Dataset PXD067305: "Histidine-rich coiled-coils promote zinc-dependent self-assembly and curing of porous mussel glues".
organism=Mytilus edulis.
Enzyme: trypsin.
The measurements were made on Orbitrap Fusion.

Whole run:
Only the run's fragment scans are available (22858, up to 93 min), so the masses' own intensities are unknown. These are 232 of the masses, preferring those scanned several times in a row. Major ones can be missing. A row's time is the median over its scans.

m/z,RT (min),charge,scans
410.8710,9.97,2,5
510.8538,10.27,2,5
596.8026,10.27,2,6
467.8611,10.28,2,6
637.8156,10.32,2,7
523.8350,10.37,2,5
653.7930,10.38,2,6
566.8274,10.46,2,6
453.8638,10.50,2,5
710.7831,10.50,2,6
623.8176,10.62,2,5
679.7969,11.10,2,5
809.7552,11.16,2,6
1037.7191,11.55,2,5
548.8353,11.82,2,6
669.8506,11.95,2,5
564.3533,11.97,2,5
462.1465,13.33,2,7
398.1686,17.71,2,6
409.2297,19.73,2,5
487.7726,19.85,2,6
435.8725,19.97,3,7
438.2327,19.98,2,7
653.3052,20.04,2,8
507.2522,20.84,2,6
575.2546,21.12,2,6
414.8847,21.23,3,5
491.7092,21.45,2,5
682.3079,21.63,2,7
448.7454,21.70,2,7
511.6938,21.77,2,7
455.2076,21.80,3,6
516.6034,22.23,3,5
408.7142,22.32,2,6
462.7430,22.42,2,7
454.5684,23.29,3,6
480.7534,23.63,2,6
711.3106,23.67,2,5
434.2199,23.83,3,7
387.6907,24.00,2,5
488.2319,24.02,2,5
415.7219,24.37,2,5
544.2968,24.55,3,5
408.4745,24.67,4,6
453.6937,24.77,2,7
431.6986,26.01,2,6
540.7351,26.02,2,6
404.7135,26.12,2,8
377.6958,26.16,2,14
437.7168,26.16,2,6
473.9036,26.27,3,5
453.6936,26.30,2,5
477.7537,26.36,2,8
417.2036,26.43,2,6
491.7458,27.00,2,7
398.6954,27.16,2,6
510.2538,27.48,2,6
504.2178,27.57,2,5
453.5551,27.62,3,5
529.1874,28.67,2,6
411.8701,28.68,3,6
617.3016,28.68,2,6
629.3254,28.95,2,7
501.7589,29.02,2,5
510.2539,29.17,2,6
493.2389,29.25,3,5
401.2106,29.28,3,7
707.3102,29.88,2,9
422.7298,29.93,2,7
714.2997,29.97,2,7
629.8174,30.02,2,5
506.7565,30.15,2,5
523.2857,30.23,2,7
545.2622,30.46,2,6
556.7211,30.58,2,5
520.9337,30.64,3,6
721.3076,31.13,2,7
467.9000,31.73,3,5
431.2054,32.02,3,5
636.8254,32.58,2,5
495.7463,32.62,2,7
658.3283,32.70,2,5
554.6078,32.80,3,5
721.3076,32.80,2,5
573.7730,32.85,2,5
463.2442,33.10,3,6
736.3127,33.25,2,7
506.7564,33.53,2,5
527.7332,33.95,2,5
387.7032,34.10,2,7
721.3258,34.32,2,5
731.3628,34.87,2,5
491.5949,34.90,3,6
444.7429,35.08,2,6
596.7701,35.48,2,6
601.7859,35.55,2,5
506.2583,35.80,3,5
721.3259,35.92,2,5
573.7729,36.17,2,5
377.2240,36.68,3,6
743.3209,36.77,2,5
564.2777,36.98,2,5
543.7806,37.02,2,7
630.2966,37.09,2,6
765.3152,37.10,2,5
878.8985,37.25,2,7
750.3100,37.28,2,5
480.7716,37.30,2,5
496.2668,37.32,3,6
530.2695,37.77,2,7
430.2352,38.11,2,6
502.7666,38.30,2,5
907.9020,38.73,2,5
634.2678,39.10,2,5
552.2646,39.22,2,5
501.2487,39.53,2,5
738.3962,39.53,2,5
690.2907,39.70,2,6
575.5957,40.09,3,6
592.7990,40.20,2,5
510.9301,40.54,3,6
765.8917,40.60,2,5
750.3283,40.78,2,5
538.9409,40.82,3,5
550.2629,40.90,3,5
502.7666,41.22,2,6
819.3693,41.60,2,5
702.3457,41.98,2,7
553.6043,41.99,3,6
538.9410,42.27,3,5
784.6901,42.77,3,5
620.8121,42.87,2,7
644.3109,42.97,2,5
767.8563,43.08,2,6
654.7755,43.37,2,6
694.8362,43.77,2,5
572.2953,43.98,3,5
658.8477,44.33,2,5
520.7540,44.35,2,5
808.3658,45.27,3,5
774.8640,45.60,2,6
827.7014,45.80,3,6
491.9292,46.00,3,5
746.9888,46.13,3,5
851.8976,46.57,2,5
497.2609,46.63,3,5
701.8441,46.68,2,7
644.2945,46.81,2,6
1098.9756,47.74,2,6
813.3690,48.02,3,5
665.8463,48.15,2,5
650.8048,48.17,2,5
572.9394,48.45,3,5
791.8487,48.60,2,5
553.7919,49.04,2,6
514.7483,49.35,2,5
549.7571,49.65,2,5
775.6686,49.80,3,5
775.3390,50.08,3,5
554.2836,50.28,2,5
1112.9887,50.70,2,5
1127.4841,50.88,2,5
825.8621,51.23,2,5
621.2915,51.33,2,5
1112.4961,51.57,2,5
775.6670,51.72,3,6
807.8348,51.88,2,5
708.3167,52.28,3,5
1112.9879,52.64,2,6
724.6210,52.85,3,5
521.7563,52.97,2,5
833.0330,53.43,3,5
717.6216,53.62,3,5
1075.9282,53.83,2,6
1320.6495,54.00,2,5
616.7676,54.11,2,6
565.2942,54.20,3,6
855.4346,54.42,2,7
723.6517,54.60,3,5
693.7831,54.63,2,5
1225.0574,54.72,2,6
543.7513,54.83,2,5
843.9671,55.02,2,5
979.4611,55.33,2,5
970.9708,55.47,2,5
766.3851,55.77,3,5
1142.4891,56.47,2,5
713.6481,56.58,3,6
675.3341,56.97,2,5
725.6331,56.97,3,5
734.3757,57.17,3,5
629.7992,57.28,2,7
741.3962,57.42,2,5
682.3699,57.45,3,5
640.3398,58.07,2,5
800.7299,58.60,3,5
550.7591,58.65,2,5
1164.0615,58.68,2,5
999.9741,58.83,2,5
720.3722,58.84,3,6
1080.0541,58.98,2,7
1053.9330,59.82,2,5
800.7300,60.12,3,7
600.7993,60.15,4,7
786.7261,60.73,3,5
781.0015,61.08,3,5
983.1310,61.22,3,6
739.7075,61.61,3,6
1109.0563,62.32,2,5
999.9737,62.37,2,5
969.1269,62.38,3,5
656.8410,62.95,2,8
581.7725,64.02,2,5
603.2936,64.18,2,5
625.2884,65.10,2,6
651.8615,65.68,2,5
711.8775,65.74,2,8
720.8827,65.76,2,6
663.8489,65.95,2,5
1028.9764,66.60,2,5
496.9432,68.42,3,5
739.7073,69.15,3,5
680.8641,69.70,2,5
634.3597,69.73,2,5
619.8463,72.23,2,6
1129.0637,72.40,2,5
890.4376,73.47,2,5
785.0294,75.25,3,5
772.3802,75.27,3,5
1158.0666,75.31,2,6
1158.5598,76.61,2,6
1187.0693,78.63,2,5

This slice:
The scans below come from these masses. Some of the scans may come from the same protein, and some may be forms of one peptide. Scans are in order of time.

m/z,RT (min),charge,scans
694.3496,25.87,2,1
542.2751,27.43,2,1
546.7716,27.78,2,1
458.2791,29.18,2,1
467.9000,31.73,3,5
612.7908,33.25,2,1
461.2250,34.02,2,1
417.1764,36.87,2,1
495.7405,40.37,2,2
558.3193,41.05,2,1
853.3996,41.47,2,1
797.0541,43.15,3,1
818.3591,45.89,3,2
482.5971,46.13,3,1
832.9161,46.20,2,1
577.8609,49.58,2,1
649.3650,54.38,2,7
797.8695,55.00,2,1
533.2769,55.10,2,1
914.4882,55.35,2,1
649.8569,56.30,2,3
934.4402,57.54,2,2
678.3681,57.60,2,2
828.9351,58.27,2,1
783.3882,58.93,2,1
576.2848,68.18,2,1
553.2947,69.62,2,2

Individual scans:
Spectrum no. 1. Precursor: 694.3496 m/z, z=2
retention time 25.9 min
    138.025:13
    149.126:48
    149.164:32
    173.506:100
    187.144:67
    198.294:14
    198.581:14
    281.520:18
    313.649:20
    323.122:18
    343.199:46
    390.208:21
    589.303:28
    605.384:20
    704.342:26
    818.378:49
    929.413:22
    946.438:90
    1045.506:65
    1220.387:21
Best match: TLQVQNDQASQR
Chance of being right: 99%
Close rivals: none close
Fragment ions:
- a2, 187.144
- b3, 343.199
- y3, 390.208
- y5, 589.303
- y7, 818.378
- y8-NH3, 929.413
- y8, 946.438
- y9, 1045.506

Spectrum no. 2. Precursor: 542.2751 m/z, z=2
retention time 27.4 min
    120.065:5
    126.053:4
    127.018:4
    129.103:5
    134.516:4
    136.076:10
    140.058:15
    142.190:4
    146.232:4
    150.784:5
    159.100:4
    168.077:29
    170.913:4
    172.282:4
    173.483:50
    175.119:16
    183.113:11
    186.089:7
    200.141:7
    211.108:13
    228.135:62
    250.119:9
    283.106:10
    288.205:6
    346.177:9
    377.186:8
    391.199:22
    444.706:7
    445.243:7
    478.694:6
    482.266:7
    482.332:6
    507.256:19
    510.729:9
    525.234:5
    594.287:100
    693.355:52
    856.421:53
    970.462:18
Best match: INYVSGSSTR
Chance of being right: 99%
Close rivals: none close
Fragment ions:
- Y immonium, 136.076
- y1, 175.119
- a2, 200.141
- b2-NH3, 211.108
- b2, 228.135
- y3-NH3, 346.177
- internal-NYV, 377.186
- b3, 391.199
- y5, 507.256
- y6, 594.287
- y7, 693.355
- y8, 856.421
- y9, 970.462

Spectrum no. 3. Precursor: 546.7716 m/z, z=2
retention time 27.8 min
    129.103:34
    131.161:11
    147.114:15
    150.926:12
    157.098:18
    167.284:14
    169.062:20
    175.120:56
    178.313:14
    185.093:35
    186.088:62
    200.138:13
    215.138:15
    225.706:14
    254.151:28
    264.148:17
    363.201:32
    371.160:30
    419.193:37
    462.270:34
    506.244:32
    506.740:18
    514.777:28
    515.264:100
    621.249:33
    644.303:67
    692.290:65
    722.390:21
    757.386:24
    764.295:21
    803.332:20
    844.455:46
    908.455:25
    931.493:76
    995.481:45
Best match: PSGEM[Oxidation]IVSTR
Chance of being right: 99%
Close rivals: none close
Fragment ions:
- a2, 157.098
- y1, 175.120
- b2, 185.093
- y3, 363.201
- b4, 371.160
- y4, 462.270
- precursor-CH4SO(2+), 514.777
- y6, 722.390
- y8-CH4SO, 844.455
- y8, 908.455
- y9-CH4SO, 931.493
- y9, 995.481

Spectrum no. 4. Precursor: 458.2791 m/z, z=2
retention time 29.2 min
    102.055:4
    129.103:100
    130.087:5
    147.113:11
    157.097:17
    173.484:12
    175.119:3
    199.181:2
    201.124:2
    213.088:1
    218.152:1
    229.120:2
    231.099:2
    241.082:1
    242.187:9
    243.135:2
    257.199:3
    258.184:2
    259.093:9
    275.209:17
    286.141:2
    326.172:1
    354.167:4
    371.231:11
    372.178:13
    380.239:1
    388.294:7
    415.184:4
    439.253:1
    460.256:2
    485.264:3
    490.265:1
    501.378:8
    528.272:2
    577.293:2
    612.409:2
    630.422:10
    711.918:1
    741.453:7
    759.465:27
Best match: GVEEIIKK
Chance of being right: 99%
Close rivals: none close
Fragment ions:
- E immonium, 102.055
- a2, 129.103
- y1-NH3, 130.087
- y1, 147.113
- b2, 157.097
- internal-VE-CO, 201.124
- internal-VE, 229.120
- internal-EE-CO, 231.099
- internal-EE-H2O, 241.082
- internal-IK, 242.187
- internal-EI, 243.135
- y2-H2O, 257.199
- y2-NH3, 258.184
- internal-EE, 259.093
- y2, 275.209
- b3, 286.141
- internal-EEI-H2O, 354.167
- y6-H2O(2+), 371.231
- internal-EEI, 372.178
- y6(2+), 380.239
- y3, 388.294
- b4, 415.184
- internal-EEII, 485.264
- y4, 501.378
- b5, 528.272
- y5-H2O, 612.409
- y5, 630.422
- y6-H2O, 741.453
- y6, 759.465

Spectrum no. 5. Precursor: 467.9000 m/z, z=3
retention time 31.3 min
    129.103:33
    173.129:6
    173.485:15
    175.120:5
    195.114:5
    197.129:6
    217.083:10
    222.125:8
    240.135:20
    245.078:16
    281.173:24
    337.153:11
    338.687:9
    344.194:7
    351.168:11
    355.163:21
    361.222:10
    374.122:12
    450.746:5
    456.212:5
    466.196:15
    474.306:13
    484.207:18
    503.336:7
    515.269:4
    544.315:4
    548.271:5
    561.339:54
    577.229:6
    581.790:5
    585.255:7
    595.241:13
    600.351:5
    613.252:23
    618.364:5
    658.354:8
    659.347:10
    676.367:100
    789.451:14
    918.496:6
Best match: FQQAHNDSIK[Carboxymethyl]R
Chance of being right: 75%
Close rivals: none close
Fragment ions:
- y1, 175.120
- y4(2+), 281.173
- y5(2+), 338.687
- y2-NH3, 344.194
- y2, 361.222
- y3, 474.306
- y4-NH3, 544.315
- y4, 561.339
- y5-H2O, 658.354
- y5, 676.367

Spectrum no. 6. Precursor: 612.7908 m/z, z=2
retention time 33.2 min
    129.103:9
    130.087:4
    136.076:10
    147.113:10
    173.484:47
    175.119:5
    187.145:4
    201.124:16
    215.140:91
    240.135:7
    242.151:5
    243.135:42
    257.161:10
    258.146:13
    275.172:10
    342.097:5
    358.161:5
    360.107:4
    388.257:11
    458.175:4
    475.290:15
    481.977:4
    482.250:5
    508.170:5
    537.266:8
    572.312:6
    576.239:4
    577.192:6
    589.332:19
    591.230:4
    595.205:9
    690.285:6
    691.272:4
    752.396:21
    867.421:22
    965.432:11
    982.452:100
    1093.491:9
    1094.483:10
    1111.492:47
Best match: IEDDYNSLQK
Chance of being right: 99%
Close rivals: none close
Fragment ions:
- y1-H2O, 129.103
- y1-NH3, 130.087
- Y immonium, 136.076
- y1, 147.113
- internal-SL, 201.124
- a2, 215.140
- internal-LQ, 242.151
- b2, 243.135
- y2-H2O, 257.161
- y2-NH3, 258.146
- y2, 275.172
- b3, 358.161
- internal-EDD, 360.107
- y3, 388.257
- y4, 475.290
- internal-DDYN, 508.170
- y5, 589.332
- y6, 752.396
- y7, 867.421
- y8-NH3, 965.432
- y8, 982.452
- y9-H2O, 1093.491
- y9, 1111.492

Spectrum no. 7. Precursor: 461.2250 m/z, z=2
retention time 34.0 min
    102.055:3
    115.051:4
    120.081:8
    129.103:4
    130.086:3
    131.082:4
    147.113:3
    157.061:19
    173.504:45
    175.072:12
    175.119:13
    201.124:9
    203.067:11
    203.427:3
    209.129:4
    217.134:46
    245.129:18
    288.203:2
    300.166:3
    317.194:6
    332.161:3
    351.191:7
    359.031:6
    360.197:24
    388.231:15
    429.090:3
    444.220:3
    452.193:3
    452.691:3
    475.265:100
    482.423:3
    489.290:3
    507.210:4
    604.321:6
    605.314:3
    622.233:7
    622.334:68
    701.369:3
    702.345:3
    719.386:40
Best match: SDPFSAAAR
Chance of being right: 99%
Close rivals: none close
Fragment ions:
- F immonium, 120.081
- a2, 175.072
- y1, 175.119
- b2, 203.067
- internal-PF-CO, 217.134
- internal-PF, 245.129
- y3-NH3, 300.166
- y3, 317.194
- internal-PFS, 332.161
- y7-H2O(2+), 351.191
- y7(2+), 360.197
- y4, 388.231
- y5, 475.265
- y6-H2O, 604.321
- y6, 622.334
- y7-H2O, 701.369
- y7, 719.386

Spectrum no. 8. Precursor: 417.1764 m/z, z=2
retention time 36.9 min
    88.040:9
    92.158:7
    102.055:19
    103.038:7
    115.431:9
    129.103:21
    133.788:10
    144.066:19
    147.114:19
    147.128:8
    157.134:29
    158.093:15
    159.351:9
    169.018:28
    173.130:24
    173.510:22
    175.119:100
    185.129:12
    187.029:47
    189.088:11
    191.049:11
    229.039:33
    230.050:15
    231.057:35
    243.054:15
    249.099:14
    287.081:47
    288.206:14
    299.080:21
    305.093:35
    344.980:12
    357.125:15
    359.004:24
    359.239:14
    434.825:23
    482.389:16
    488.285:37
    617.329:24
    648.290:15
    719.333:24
Best match: no confident match

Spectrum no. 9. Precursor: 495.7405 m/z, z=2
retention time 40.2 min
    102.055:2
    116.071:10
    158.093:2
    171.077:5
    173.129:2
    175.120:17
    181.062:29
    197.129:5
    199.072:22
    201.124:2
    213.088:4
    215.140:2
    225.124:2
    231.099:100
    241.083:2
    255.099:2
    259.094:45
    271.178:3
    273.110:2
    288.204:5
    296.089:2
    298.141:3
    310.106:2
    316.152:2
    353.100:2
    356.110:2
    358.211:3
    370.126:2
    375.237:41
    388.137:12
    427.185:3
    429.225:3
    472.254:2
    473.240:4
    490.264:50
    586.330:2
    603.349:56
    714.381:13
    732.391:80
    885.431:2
Best match: [Acetyl]-ESEIDVTR
Chance of being right: 60%
Close rivals: [Acetyl]-ESEIVDTR, probability 10%
The peaks leave doubt about the order of one residue pair.
Fragment ions (top candidate):
- E immonium, 102.055
- y1-NH3, 158.093
- internal-VT-CO, 173.129
- y1, 175.120
- internal-VT, 201.124
- a2, 231.099
- b2-H2O, 241.083
- b2, 259.094
- internal-DVT-H2O, 298.141
- internal-DVT, 316.152
- y3-NH3, 358.211
- b3-H2O, 370.126
- y3, 375.237
- b3, 388.137
- y4-H2O, 472.254
- y4-NH3, 473.240
- y4, 490.264
- y5, 603.349
- y6-H2O, 714.381
- y6, 732.391

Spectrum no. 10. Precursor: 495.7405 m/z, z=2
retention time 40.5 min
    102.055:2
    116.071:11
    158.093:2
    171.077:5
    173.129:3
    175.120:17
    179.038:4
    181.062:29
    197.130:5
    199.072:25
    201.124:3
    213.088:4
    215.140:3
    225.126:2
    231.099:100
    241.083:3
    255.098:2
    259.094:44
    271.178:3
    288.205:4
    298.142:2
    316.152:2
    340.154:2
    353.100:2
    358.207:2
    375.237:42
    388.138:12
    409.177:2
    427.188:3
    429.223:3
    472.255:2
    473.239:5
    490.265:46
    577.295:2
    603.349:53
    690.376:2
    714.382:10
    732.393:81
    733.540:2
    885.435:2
Best match: [Acetyl]-ESEIDVTR
Chance of being right: 50%
Close rivals: [Acetyl]-ESEIVDTR, probability 25%
The peaks leave doubt about the order of one residue pair.
Fragment ions (top candidate):
- E immonium, 102.055
- y1-NH3, 158.093
- internal-VT-CO, 173.129
- y1, 175.120
- internal-VT, 201.124
- a2, 231.099
- b2-H2O, 241.083
- b2, 259.094
- internal-DVT-H2O, 298.142
- internal-DVT, 316.152
- y3-NH3, 358.207
- y3, 375.237
- b3, 388.138
- y4-H2O, 472.255
- y4-NH3, 473.239
- y4, 490.265
- y5, 603.349
- y6-H2O, 714.382
- y6, 732.393

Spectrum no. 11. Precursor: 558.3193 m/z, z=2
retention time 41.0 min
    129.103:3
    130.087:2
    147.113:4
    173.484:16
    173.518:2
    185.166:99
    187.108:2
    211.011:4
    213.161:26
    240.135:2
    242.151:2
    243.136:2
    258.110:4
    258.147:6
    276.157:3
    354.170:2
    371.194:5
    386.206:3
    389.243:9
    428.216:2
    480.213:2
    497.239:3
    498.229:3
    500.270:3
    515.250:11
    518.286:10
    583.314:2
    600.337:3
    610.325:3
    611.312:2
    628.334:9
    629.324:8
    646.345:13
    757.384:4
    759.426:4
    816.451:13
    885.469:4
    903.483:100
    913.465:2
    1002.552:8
Best match: LVSGIQELEK
Chance of being right: 99%
Close rivals: none close
Fragment ions:
- y1-H2O, 129.103
- y1-NH3, 130.087
- y1, 147.113
- a2, 185.166
- internal-VS, 187.108
- b2, 213.161
- internal-IQ, 242.151
- internal-EL, 243.136
- internal-QE, 258.110
- y2-H2O, 258.147
- y2, 276.157
- internal-IQE, 371.194
- internal-SGIQ, 386.206
- y3, 389.243
- internal-GIQE, 428.216
- y4-H2O, 500.270
- y4, 518.286
- y5-H2O, 628.334
- y5-NH3, 629.324
- y5, 646.345
- y6, 759.426
- y7, 816.451
- y8-H2O, 885.469
- y8, 903.483
- y9, 1002.552

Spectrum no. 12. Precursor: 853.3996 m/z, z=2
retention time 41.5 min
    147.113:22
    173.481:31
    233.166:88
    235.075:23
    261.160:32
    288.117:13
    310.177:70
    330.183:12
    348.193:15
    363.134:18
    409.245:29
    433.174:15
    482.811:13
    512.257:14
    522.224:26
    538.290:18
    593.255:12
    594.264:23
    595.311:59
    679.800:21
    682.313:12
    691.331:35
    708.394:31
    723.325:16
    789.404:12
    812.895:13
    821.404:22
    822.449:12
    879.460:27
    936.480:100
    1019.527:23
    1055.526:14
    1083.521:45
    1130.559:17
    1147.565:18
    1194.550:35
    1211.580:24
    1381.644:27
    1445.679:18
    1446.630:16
Best match: FISM[Oxidation]QM[Oxidation]GGNLGEVYK
Chance of being right: 99%
Close rivals: none close
Fragment ions:
- y1, 147.113
- a2, 233.166
- internal-SM[Oxidation], 235.075
- b2, 261.160
- y2, 310.177
- b3-H2O, 330.183
- b3, 348.193
- internal-SM[Oxidation]Q, 363.134
- y3, 409.245
- y4, 538.290
- y5, 595.311
- y13-CH4SO(2+), 691.331
- y6, 708.394
- y13(2+), 723.325
- precursor-CH4SO(2+), 821.404
- y8, 879.460
- y9, 936.480
- y10, 1083.521
- y11-NH3, 1194.550
- y11, 1211.580
- y13-CH4SO, 1381.644

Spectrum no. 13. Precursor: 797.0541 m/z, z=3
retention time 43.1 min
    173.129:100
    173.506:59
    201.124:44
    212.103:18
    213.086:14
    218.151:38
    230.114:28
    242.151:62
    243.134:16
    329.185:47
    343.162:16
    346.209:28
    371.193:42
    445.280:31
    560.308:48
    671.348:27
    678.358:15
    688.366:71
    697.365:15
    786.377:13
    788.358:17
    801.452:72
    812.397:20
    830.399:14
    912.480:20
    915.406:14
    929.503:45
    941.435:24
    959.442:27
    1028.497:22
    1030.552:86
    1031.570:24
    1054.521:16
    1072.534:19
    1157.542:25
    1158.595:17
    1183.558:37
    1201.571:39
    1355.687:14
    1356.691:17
Best match: SIQTENDLDNTQTQLQDVQAK
Chance of being right: 99%
Close rivals: none close
Fragment ions:
- a2, 173.129
- b2, 201.124
- internal-QT-H2O, 212.103
- y2, 218.151
- internal-QT, 230.114
- internal-IQ, 242.151
- b3, 329.185
- internal-NDL, 343.162
- y3, 346.209
- y4, 445.280
- y5, 560.308
- y6-NH3, 671.348
- y12-H2O(2+), 678.358
- y6, 688.366
- y7, 801.452
- y8-NH3, 912.480
- y8, 929.503
- y9, 1030.552
- y10, 1158.595
- y12-H2O, 1355.687
- y12-NH3, 1356.691

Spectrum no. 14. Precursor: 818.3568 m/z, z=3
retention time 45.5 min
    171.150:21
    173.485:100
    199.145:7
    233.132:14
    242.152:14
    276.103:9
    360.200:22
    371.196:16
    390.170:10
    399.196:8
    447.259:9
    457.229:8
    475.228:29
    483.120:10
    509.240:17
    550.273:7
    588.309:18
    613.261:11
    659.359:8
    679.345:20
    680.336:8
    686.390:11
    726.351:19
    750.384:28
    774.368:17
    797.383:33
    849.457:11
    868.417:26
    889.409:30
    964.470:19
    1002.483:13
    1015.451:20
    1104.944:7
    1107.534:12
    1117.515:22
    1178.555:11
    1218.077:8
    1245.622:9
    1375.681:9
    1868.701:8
Best match: no peptide assigned

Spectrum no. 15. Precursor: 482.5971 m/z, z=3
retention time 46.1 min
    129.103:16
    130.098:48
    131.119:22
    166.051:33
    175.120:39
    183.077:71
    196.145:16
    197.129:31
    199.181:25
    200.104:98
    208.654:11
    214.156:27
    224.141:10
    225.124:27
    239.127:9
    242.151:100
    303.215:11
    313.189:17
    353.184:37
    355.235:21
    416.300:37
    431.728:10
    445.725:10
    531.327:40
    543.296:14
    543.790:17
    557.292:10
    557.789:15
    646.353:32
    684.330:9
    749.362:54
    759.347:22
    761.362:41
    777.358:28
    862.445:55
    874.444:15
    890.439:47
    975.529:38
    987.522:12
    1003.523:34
Best match: QLLDITSKNQER isolated at M+1
Chance of being right: 80%
Close rivals: none close
Fragment ions:
- y1, 175.120
- a2, 214.156
- b2-H2O, 224.141
- b2-NH3, 225.124
- b2, 242.151
- b3, 355.235
- y7(2+), 431.728
- y7, 862.445
- y8, 975.529

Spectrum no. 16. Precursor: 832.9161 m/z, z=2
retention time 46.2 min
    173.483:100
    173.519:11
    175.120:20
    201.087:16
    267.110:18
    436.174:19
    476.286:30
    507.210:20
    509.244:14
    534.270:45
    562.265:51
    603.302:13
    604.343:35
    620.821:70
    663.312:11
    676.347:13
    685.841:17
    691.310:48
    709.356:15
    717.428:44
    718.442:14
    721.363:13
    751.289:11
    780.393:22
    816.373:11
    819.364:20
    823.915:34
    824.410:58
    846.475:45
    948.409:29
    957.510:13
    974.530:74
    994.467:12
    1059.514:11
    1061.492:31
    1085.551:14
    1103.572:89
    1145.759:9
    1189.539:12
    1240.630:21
Best match: [Gln->pyro-Glu]-QIAEHEQEIQSLTR
Chance of being right: 99%
Close rivals: none close
Fragment ions:
- y1, 175.120
- internal-AE, 201.087
- internal-EH, 267.110
- y4, 476.286
- a5, 534.270
- b5, 562.265
- y5, 604.343
- y10(2+), 620.821
- a6, 663.312
- b6, 691.310
- y6, 717.428
- b7, 819.364
- precursor-H2O(2+), 823.915
- precursor-NH3(2+), 824.410
- y7, 846.475
- b8, 948.409
- y8-NH3, 957.510
- y8, 974.530
- b9, 1061.492
- y9, 1103.572
- y10, 1240.630

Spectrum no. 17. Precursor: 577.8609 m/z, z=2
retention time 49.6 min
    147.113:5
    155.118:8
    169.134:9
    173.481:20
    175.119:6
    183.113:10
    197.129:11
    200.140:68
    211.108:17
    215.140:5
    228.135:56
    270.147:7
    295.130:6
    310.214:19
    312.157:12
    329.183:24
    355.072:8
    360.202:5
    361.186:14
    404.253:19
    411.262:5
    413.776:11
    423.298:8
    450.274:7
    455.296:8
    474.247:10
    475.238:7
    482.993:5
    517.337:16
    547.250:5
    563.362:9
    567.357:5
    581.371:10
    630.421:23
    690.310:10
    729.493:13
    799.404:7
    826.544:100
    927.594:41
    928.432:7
Best match: NLTPVLISAVK
Chance of being right: 99%
Close rivals: none close
Fragment ions:
- y1, 147.113
- internal-PV-CO, 169.134
- internal-PV, 197.129
- a2, 200.140
- b2-NH3, 211.108
- internal-LT, 215.140
- b2, 228.135
- internal-PVL, 310.214
- b3-NH3, 312.157
- b3, 329.183
- y4, 404.253
- internal-LTPV, 411.262
- y8(2+), 413.776
- internal-PVLI, 423.298
- y9-H2O(2+), 455.296
- y5, 517.337
- internal-PVLISA, 581.371
- y6, 630.421
- y7, 729.493
- y8, 826.544
- y9, 927.594

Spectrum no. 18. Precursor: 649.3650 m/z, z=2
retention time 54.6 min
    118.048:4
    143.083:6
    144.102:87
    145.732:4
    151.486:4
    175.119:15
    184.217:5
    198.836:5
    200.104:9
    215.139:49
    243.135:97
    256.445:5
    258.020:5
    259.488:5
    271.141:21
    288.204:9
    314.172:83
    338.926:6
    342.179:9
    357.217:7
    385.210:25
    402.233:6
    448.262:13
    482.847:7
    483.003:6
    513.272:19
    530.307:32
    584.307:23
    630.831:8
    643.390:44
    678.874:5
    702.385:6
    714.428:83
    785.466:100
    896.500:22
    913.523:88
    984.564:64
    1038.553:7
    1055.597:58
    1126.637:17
Best match: IEAKVNSGPNLR
Chance of being right: 65%
Close rivals: none close
Fragment ions:
- y1, 175.119
- a2, 215.139
- b2, 243.135
- y2, 288.204
- b3, 314.172
- y11-NH3(2+), 584.307
- y9, 984.564
- y10, 1055.597

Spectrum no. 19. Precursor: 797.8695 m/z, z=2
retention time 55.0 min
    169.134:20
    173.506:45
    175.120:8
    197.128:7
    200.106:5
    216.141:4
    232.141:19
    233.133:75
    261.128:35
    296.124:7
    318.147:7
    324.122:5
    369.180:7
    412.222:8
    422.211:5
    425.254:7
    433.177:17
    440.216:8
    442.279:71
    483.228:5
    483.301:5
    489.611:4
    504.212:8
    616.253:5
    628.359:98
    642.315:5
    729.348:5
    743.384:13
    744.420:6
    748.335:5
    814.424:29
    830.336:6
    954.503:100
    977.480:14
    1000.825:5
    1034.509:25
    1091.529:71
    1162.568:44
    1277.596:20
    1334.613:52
Best match: M[Oxidation]LGDAGGYADWPIGR
Chance of being right: 99%
Close rivals: none close
Fragment ions:
- y1, 175.120
- b2-CH4SO, 197.128
- y2, 232.141
- a2, 233.133
- b2, 261.128
- b3, 318.147
- b4-CH4SO, 369.180
- y4-NH3, 425.254
- b4, 433.177
- b5-CH4SO, 440.216
- y4, 442.279
- b5, 504.212
- y5, 628.359
- y6, 743.384
- y7, 814.424
- y8, 977.480
- y9, 1034.509
- y10, 1091.529
- y11, 1162.568
- y12, 1277.596
- y13, 1334.613

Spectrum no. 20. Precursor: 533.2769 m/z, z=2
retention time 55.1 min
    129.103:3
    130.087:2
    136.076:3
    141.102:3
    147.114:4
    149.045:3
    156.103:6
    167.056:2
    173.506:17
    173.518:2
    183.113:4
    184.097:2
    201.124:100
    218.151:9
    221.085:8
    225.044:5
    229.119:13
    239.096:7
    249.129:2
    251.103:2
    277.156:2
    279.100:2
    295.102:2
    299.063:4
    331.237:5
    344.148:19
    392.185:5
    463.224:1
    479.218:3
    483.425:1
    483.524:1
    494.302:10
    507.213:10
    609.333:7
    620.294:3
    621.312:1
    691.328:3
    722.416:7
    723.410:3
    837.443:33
Best match: DIDLDYLAK
Chance of being right: 99%
Close rivals: none close
Fragment ions:
- y1-H2O, 129.103
- y1-NH3, 130.087
- Y immonium, 136.076
- y1, 147.114
- a2, 201.124
- y2, 218.151
- b2, 229.119
- internal-DY-CO, 251.103
- internal-YL, 277.156
- internal-DY, 279.100
- y3, 331.237
- b3, 344.148
- internal-LDY, 392.185
- internal-DYLA, 463.224
- y4, 494.302
- internal-DLDY, 507.213
- y5, 609.333
- y6, 722.416
- y7, 837.443

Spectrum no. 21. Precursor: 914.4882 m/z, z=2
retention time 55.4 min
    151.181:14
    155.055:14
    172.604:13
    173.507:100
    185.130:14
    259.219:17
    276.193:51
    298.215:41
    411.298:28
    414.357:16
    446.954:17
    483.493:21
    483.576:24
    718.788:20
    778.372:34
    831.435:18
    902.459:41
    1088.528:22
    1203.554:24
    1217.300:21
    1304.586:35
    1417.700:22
Best match: IAILITDGEPTDIEATR
Chance of being right: 90%
Close rivals: none close
Fragment ions:
- b2, 185.130
- b3, 298.215
- b4, 411.298
- y8, 902.459
- y10, 1088.528
- y11, 1203.554
- y12, 1304.586
- y13, 1417.700

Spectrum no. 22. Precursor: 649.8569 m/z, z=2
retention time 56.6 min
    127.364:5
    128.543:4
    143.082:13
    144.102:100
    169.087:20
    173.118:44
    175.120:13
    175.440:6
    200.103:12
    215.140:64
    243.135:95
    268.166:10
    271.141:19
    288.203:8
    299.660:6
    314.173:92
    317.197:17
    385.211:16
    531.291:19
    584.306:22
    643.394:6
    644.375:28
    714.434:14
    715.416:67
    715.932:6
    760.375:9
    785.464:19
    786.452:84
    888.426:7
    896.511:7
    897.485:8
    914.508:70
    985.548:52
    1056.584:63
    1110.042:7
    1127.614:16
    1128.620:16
Best match: IEAKVN[Deamidated]SGPNLR
Chance of being right: 30%
Close rivals: IEAKVNSGPN[Deamidated]LR, probability 20%
The site of the modification is ambiguous.
Fragment ions (top candidate):
- y1, 175.120
- a2, 215.140
- b2, 243.135
- y2, 288.203
- b3, 314.173
- y11-H2O(2+), 584.306
- y9, 985.548
- y10, 1056.584

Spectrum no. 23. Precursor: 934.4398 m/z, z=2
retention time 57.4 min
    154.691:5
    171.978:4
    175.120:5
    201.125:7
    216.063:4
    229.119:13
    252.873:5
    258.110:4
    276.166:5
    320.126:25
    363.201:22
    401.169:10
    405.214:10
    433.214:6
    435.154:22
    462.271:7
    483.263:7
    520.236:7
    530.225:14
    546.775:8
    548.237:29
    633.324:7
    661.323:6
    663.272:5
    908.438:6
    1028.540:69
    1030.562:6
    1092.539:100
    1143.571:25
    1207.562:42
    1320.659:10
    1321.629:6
Compared with scan 3, this peptide measures about 775.34 Da heavier. The peaks in common include scan 3's y1, y3 and y4.
Best match: LDFGDIDPSGEM[Oxidation]IVSTR
Chance of being right: 99%
Close rivals: none close
Fragment ions:
- y1, 175.120
- a2, 201.125
- b2, 229.119
- y2, 276.166
- internal-DFG, 320.126
- y3, 363.201
- internal-GDID, 401.169
- a4, 405.214
- b4, 433.214
- internal-DFGD, 435.154
- y4, 462.271
- b5-H2O, 530.225
- y10(2+), 546.775
- b5, 548.237
- a6, 633.324
- b6, 661.323
- y10-CH4SO, 1028.540
- y10, 1092.539
- y11-CH4SO, 1143.571
- y11, 1207.562
- y12, 1320.659

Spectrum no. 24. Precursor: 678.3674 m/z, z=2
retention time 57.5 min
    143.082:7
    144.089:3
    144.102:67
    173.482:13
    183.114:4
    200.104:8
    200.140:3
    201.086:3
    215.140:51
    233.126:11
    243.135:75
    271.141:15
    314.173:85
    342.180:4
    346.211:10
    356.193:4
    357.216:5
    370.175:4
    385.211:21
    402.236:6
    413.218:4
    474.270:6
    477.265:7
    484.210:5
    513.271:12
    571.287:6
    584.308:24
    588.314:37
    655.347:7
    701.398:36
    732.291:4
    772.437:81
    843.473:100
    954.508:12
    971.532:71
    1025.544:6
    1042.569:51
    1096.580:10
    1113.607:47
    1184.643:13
Best match: GVDLQAIEQQVR
Chance of being right: 60%
Close rivals: none close
Fragment ions:
- internal-AIE, 314.173
- internal-QQV, 356.193
- a4, 357.216
- b4, 385.211
- y8-H2O(2+), 477.265
- b5, 513.271
- b6, 584.308
- y6, 772.437
- y7, 843.473
- y8, 971.532

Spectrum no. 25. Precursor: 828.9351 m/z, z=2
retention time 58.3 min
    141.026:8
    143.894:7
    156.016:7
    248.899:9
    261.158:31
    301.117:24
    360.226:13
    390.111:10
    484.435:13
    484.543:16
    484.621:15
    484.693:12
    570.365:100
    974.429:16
Best match: [Acetyl]-SGNVGM[Oxidation]EQLIPIVNK
Chance of being right: 90%
Close rivals: none close
Fragment ions:
- y2, 261.158
- b3, 301.117
- y3, 360.226
- y5, 570.365
- b9, 974.429

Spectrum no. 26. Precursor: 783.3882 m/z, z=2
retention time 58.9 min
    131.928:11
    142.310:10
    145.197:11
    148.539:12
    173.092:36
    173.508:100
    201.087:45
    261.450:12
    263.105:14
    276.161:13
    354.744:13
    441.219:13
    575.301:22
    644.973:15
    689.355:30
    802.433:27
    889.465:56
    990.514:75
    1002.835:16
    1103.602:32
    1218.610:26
Best match: AEFDLTSLNADLEK
Chance of being right: 99%
Close rivals: none close
Fragment ions:
- a2, 173.092
- b2, 201.087
- internal-FD, 263.105
- y5, 575.301
- y6, 689.355
- y7, 802.433
- y8, 889.465
- y9, 990.514
- y10, 1103.602
- y11, 1218.610

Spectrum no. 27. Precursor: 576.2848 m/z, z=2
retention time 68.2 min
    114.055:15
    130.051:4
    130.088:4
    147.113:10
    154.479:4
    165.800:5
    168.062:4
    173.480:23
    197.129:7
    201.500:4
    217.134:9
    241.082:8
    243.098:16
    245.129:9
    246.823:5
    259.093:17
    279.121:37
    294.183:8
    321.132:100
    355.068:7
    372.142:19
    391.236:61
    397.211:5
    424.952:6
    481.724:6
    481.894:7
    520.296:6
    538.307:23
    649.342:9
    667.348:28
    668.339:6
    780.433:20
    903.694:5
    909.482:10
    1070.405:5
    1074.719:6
Best match: [Acetyl]-AEEIEFPFK
Chance of being right: 99%
Close rivals: none close
Fragment ions:
- b1, 114.055
- y1-NH3, 130.088
- y1, 147.113
- internal-FP-CO, 217.134
- internal-EE-H2O, 241.082
- b2, 243.098
- internal-FP, 245.129
- internal-EE, 259.093
- y2, 294.183
- b3, 372.142
- y3, 391.236
- y4-H2O, 520.296
- y4, 538.307
- y5-H2O, 649.342
- y5, 667.348
- y6, 780.433
- y7, 909.482

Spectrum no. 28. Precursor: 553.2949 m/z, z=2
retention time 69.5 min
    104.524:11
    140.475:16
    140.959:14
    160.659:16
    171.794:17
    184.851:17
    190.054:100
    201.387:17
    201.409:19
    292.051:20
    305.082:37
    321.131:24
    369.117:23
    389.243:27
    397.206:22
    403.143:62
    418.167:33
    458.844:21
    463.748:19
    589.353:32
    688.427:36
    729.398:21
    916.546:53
Best match: [Acetyl]-M[Oxidation]DLVSILEK
Chance of being right: 99%
Close rivals: none close
Fragment ions:
- b1, 190.054
- b2, 305.082
- y3, 389.243
- b3, 418.167
- y5, 589.353
- y6, 688.427
- y8, 916.546

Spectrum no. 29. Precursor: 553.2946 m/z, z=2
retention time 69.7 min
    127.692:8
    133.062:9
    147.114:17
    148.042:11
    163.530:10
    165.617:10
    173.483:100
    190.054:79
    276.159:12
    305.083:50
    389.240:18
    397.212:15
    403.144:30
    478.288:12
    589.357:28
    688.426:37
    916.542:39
Same precursor as scan 28 and at about the same time. Shared peaks include that scan's b1, b2, y3, y5, y6 and y8.
Best match: [Acetyl]-M[Oxidation]DLVSILEK
Chance of being right: 99%
Close rivals: none close
Fragment ions:
- y1, 147.114
- b1, 190.054
- y2, 276.159
- b2, 305.083
- y3, 389.240
- y5, 589.357
- y6, 688.426
- y8, 916.542

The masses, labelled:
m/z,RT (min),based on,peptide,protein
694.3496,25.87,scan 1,TLQVQNDQASQR,Tropomyosin (Q25457)
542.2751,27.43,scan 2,INYVSGSSTR,COL6A (A0A8S3UC33)
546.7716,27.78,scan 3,PSGEM[Oxidation]IVSTR,E2.7.3.3 (A0A8S3R8F7)
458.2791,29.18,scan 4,GVEEIIKK,E2.7.3.3 (A0A8S3R8F7)
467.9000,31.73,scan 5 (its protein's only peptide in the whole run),FQQAHNDSIK[Carboxymethyl]R (uncertain),"Uncharacterized protein (A0A8S3S296), if the peptide is right (rests on one peptide)"
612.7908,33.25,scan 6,IEDDYNSLQK,Tropomyosin (Q25457)
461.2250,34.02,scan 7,SDPFSAAAR,Vinculin (A0A8S3SU55)
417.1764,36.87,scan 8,unlabelled,-
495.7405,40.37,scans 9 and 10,[Acetyl]-ESEIDVTR (uncertain),-
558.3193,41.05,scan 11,LVSGIQELEK,E2.7.3.3 (A0A8S3R8F7)
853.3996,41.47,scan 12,FISM[Oxidation]QM[Oxidation]GGNLGEVYK,E2.7.3.3 (A0A8S3R8F7)
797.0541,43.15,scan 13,SIQTENDLDNTQTQLQDVQAK,Tropomyosin (Q25457)
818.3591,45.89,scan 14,unlabelled,-
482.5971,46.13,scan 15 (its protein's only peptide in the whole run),QLLDITSKNQER isolated at M+1 (uncertain),"MYH1s (A0A8S3Q6N1), if the peptide is right (rests on one peptide)"
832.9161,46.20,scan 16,[Gln->pyro-Glu]-QIAEHEQEIQSLTR,Tropomyosin (Q25457)
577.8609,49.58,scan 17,NLTPVLISAVK,Vinculin (A0A8S3SU55)
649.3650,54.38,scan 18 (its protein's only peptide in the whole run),IEAKVNSGPNLR (uncertain),"VPS13A_C (A0A8S3QBH1), if the peptide is right (rests on one peptide)"
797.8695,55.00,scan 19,M[Oxidation]LGDAGGYADWPIGR,E2.7.3.3 (A0A8S3R8F7)
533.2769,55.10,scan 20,DIDLDYLAK,VCP (A0A8S3PVZ6)
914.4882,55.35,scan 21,IAILITDGEPTDIEATR,COL6A (A0A8S3UC33)
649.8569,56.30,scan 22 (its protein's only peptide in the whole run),IEAKVN[Deamidated]SGPNLR (only a guess),"VPS13A_C (A0A8S3QBH1), if the peptide is right (rests on one peptide)"
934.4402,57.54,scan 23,LDFGDIDPSGEM[Oxidation]IVSTR,E2.7.3.3 (A0A8S3R8F7)
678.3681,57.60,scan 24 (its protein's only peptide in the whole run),GVDLQAIEQQVR (uncertain),"RIB43A-like with coiled-coils protein 2 (A0A8S3VAG2), if the peptide is right (rests on one peptide)"
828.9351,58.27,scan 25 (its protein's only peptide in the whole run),[Acetyl]-SGNVGM[Oxidation]EQLIPIVNK,dynamin GTPase (A0A8S3SPF6) (rests on one peptide)
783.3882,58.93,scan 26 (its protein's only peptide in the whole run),AEFDLTSLNADLEK,Heavy metal-binding protein HIP (P83425) (rests on one peptide)
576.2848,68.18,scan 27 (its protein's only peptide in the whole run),[Acetyl]-AEEIEFPFK,KY-like immunoglobulin-like domain-containing protein (A0A8S3SFF4) (rests on one peptide)
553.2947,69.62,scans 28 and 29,[Acetyl]-M[Oxidation]DLVSILEK,KPNB1 (A0A8S3TQ48)

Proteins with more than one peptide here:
- Scans 1, 6, 13 and 16: 4 peptides of Tropomyosin (Q25457). These scans cover residues 39-48, 50-70, 77-90 and 206-217 of its 284 residues.
- Scans 2 and 21: 2 peptides of COL6A (MEDL_55979, A0A8S3UC33). These scans cover residues 79-88 and 538-554 of its 623 residues.
- Scans 3, 4, 11, 12, 19 and 23: 6 peptides of E2.7.3.3 (MEDL_17600, A0A8S3R8F7). These scans cover residues 105-121, 191-205, 227-241, 243-252 and 341-348 of its 352 residues.
- Scans 7 and 17: 2 peptides of Vinculin (MEDL_36978, A0A8S3SU55). These scans cover residues 96-104 and 199-209 of its 251 residues.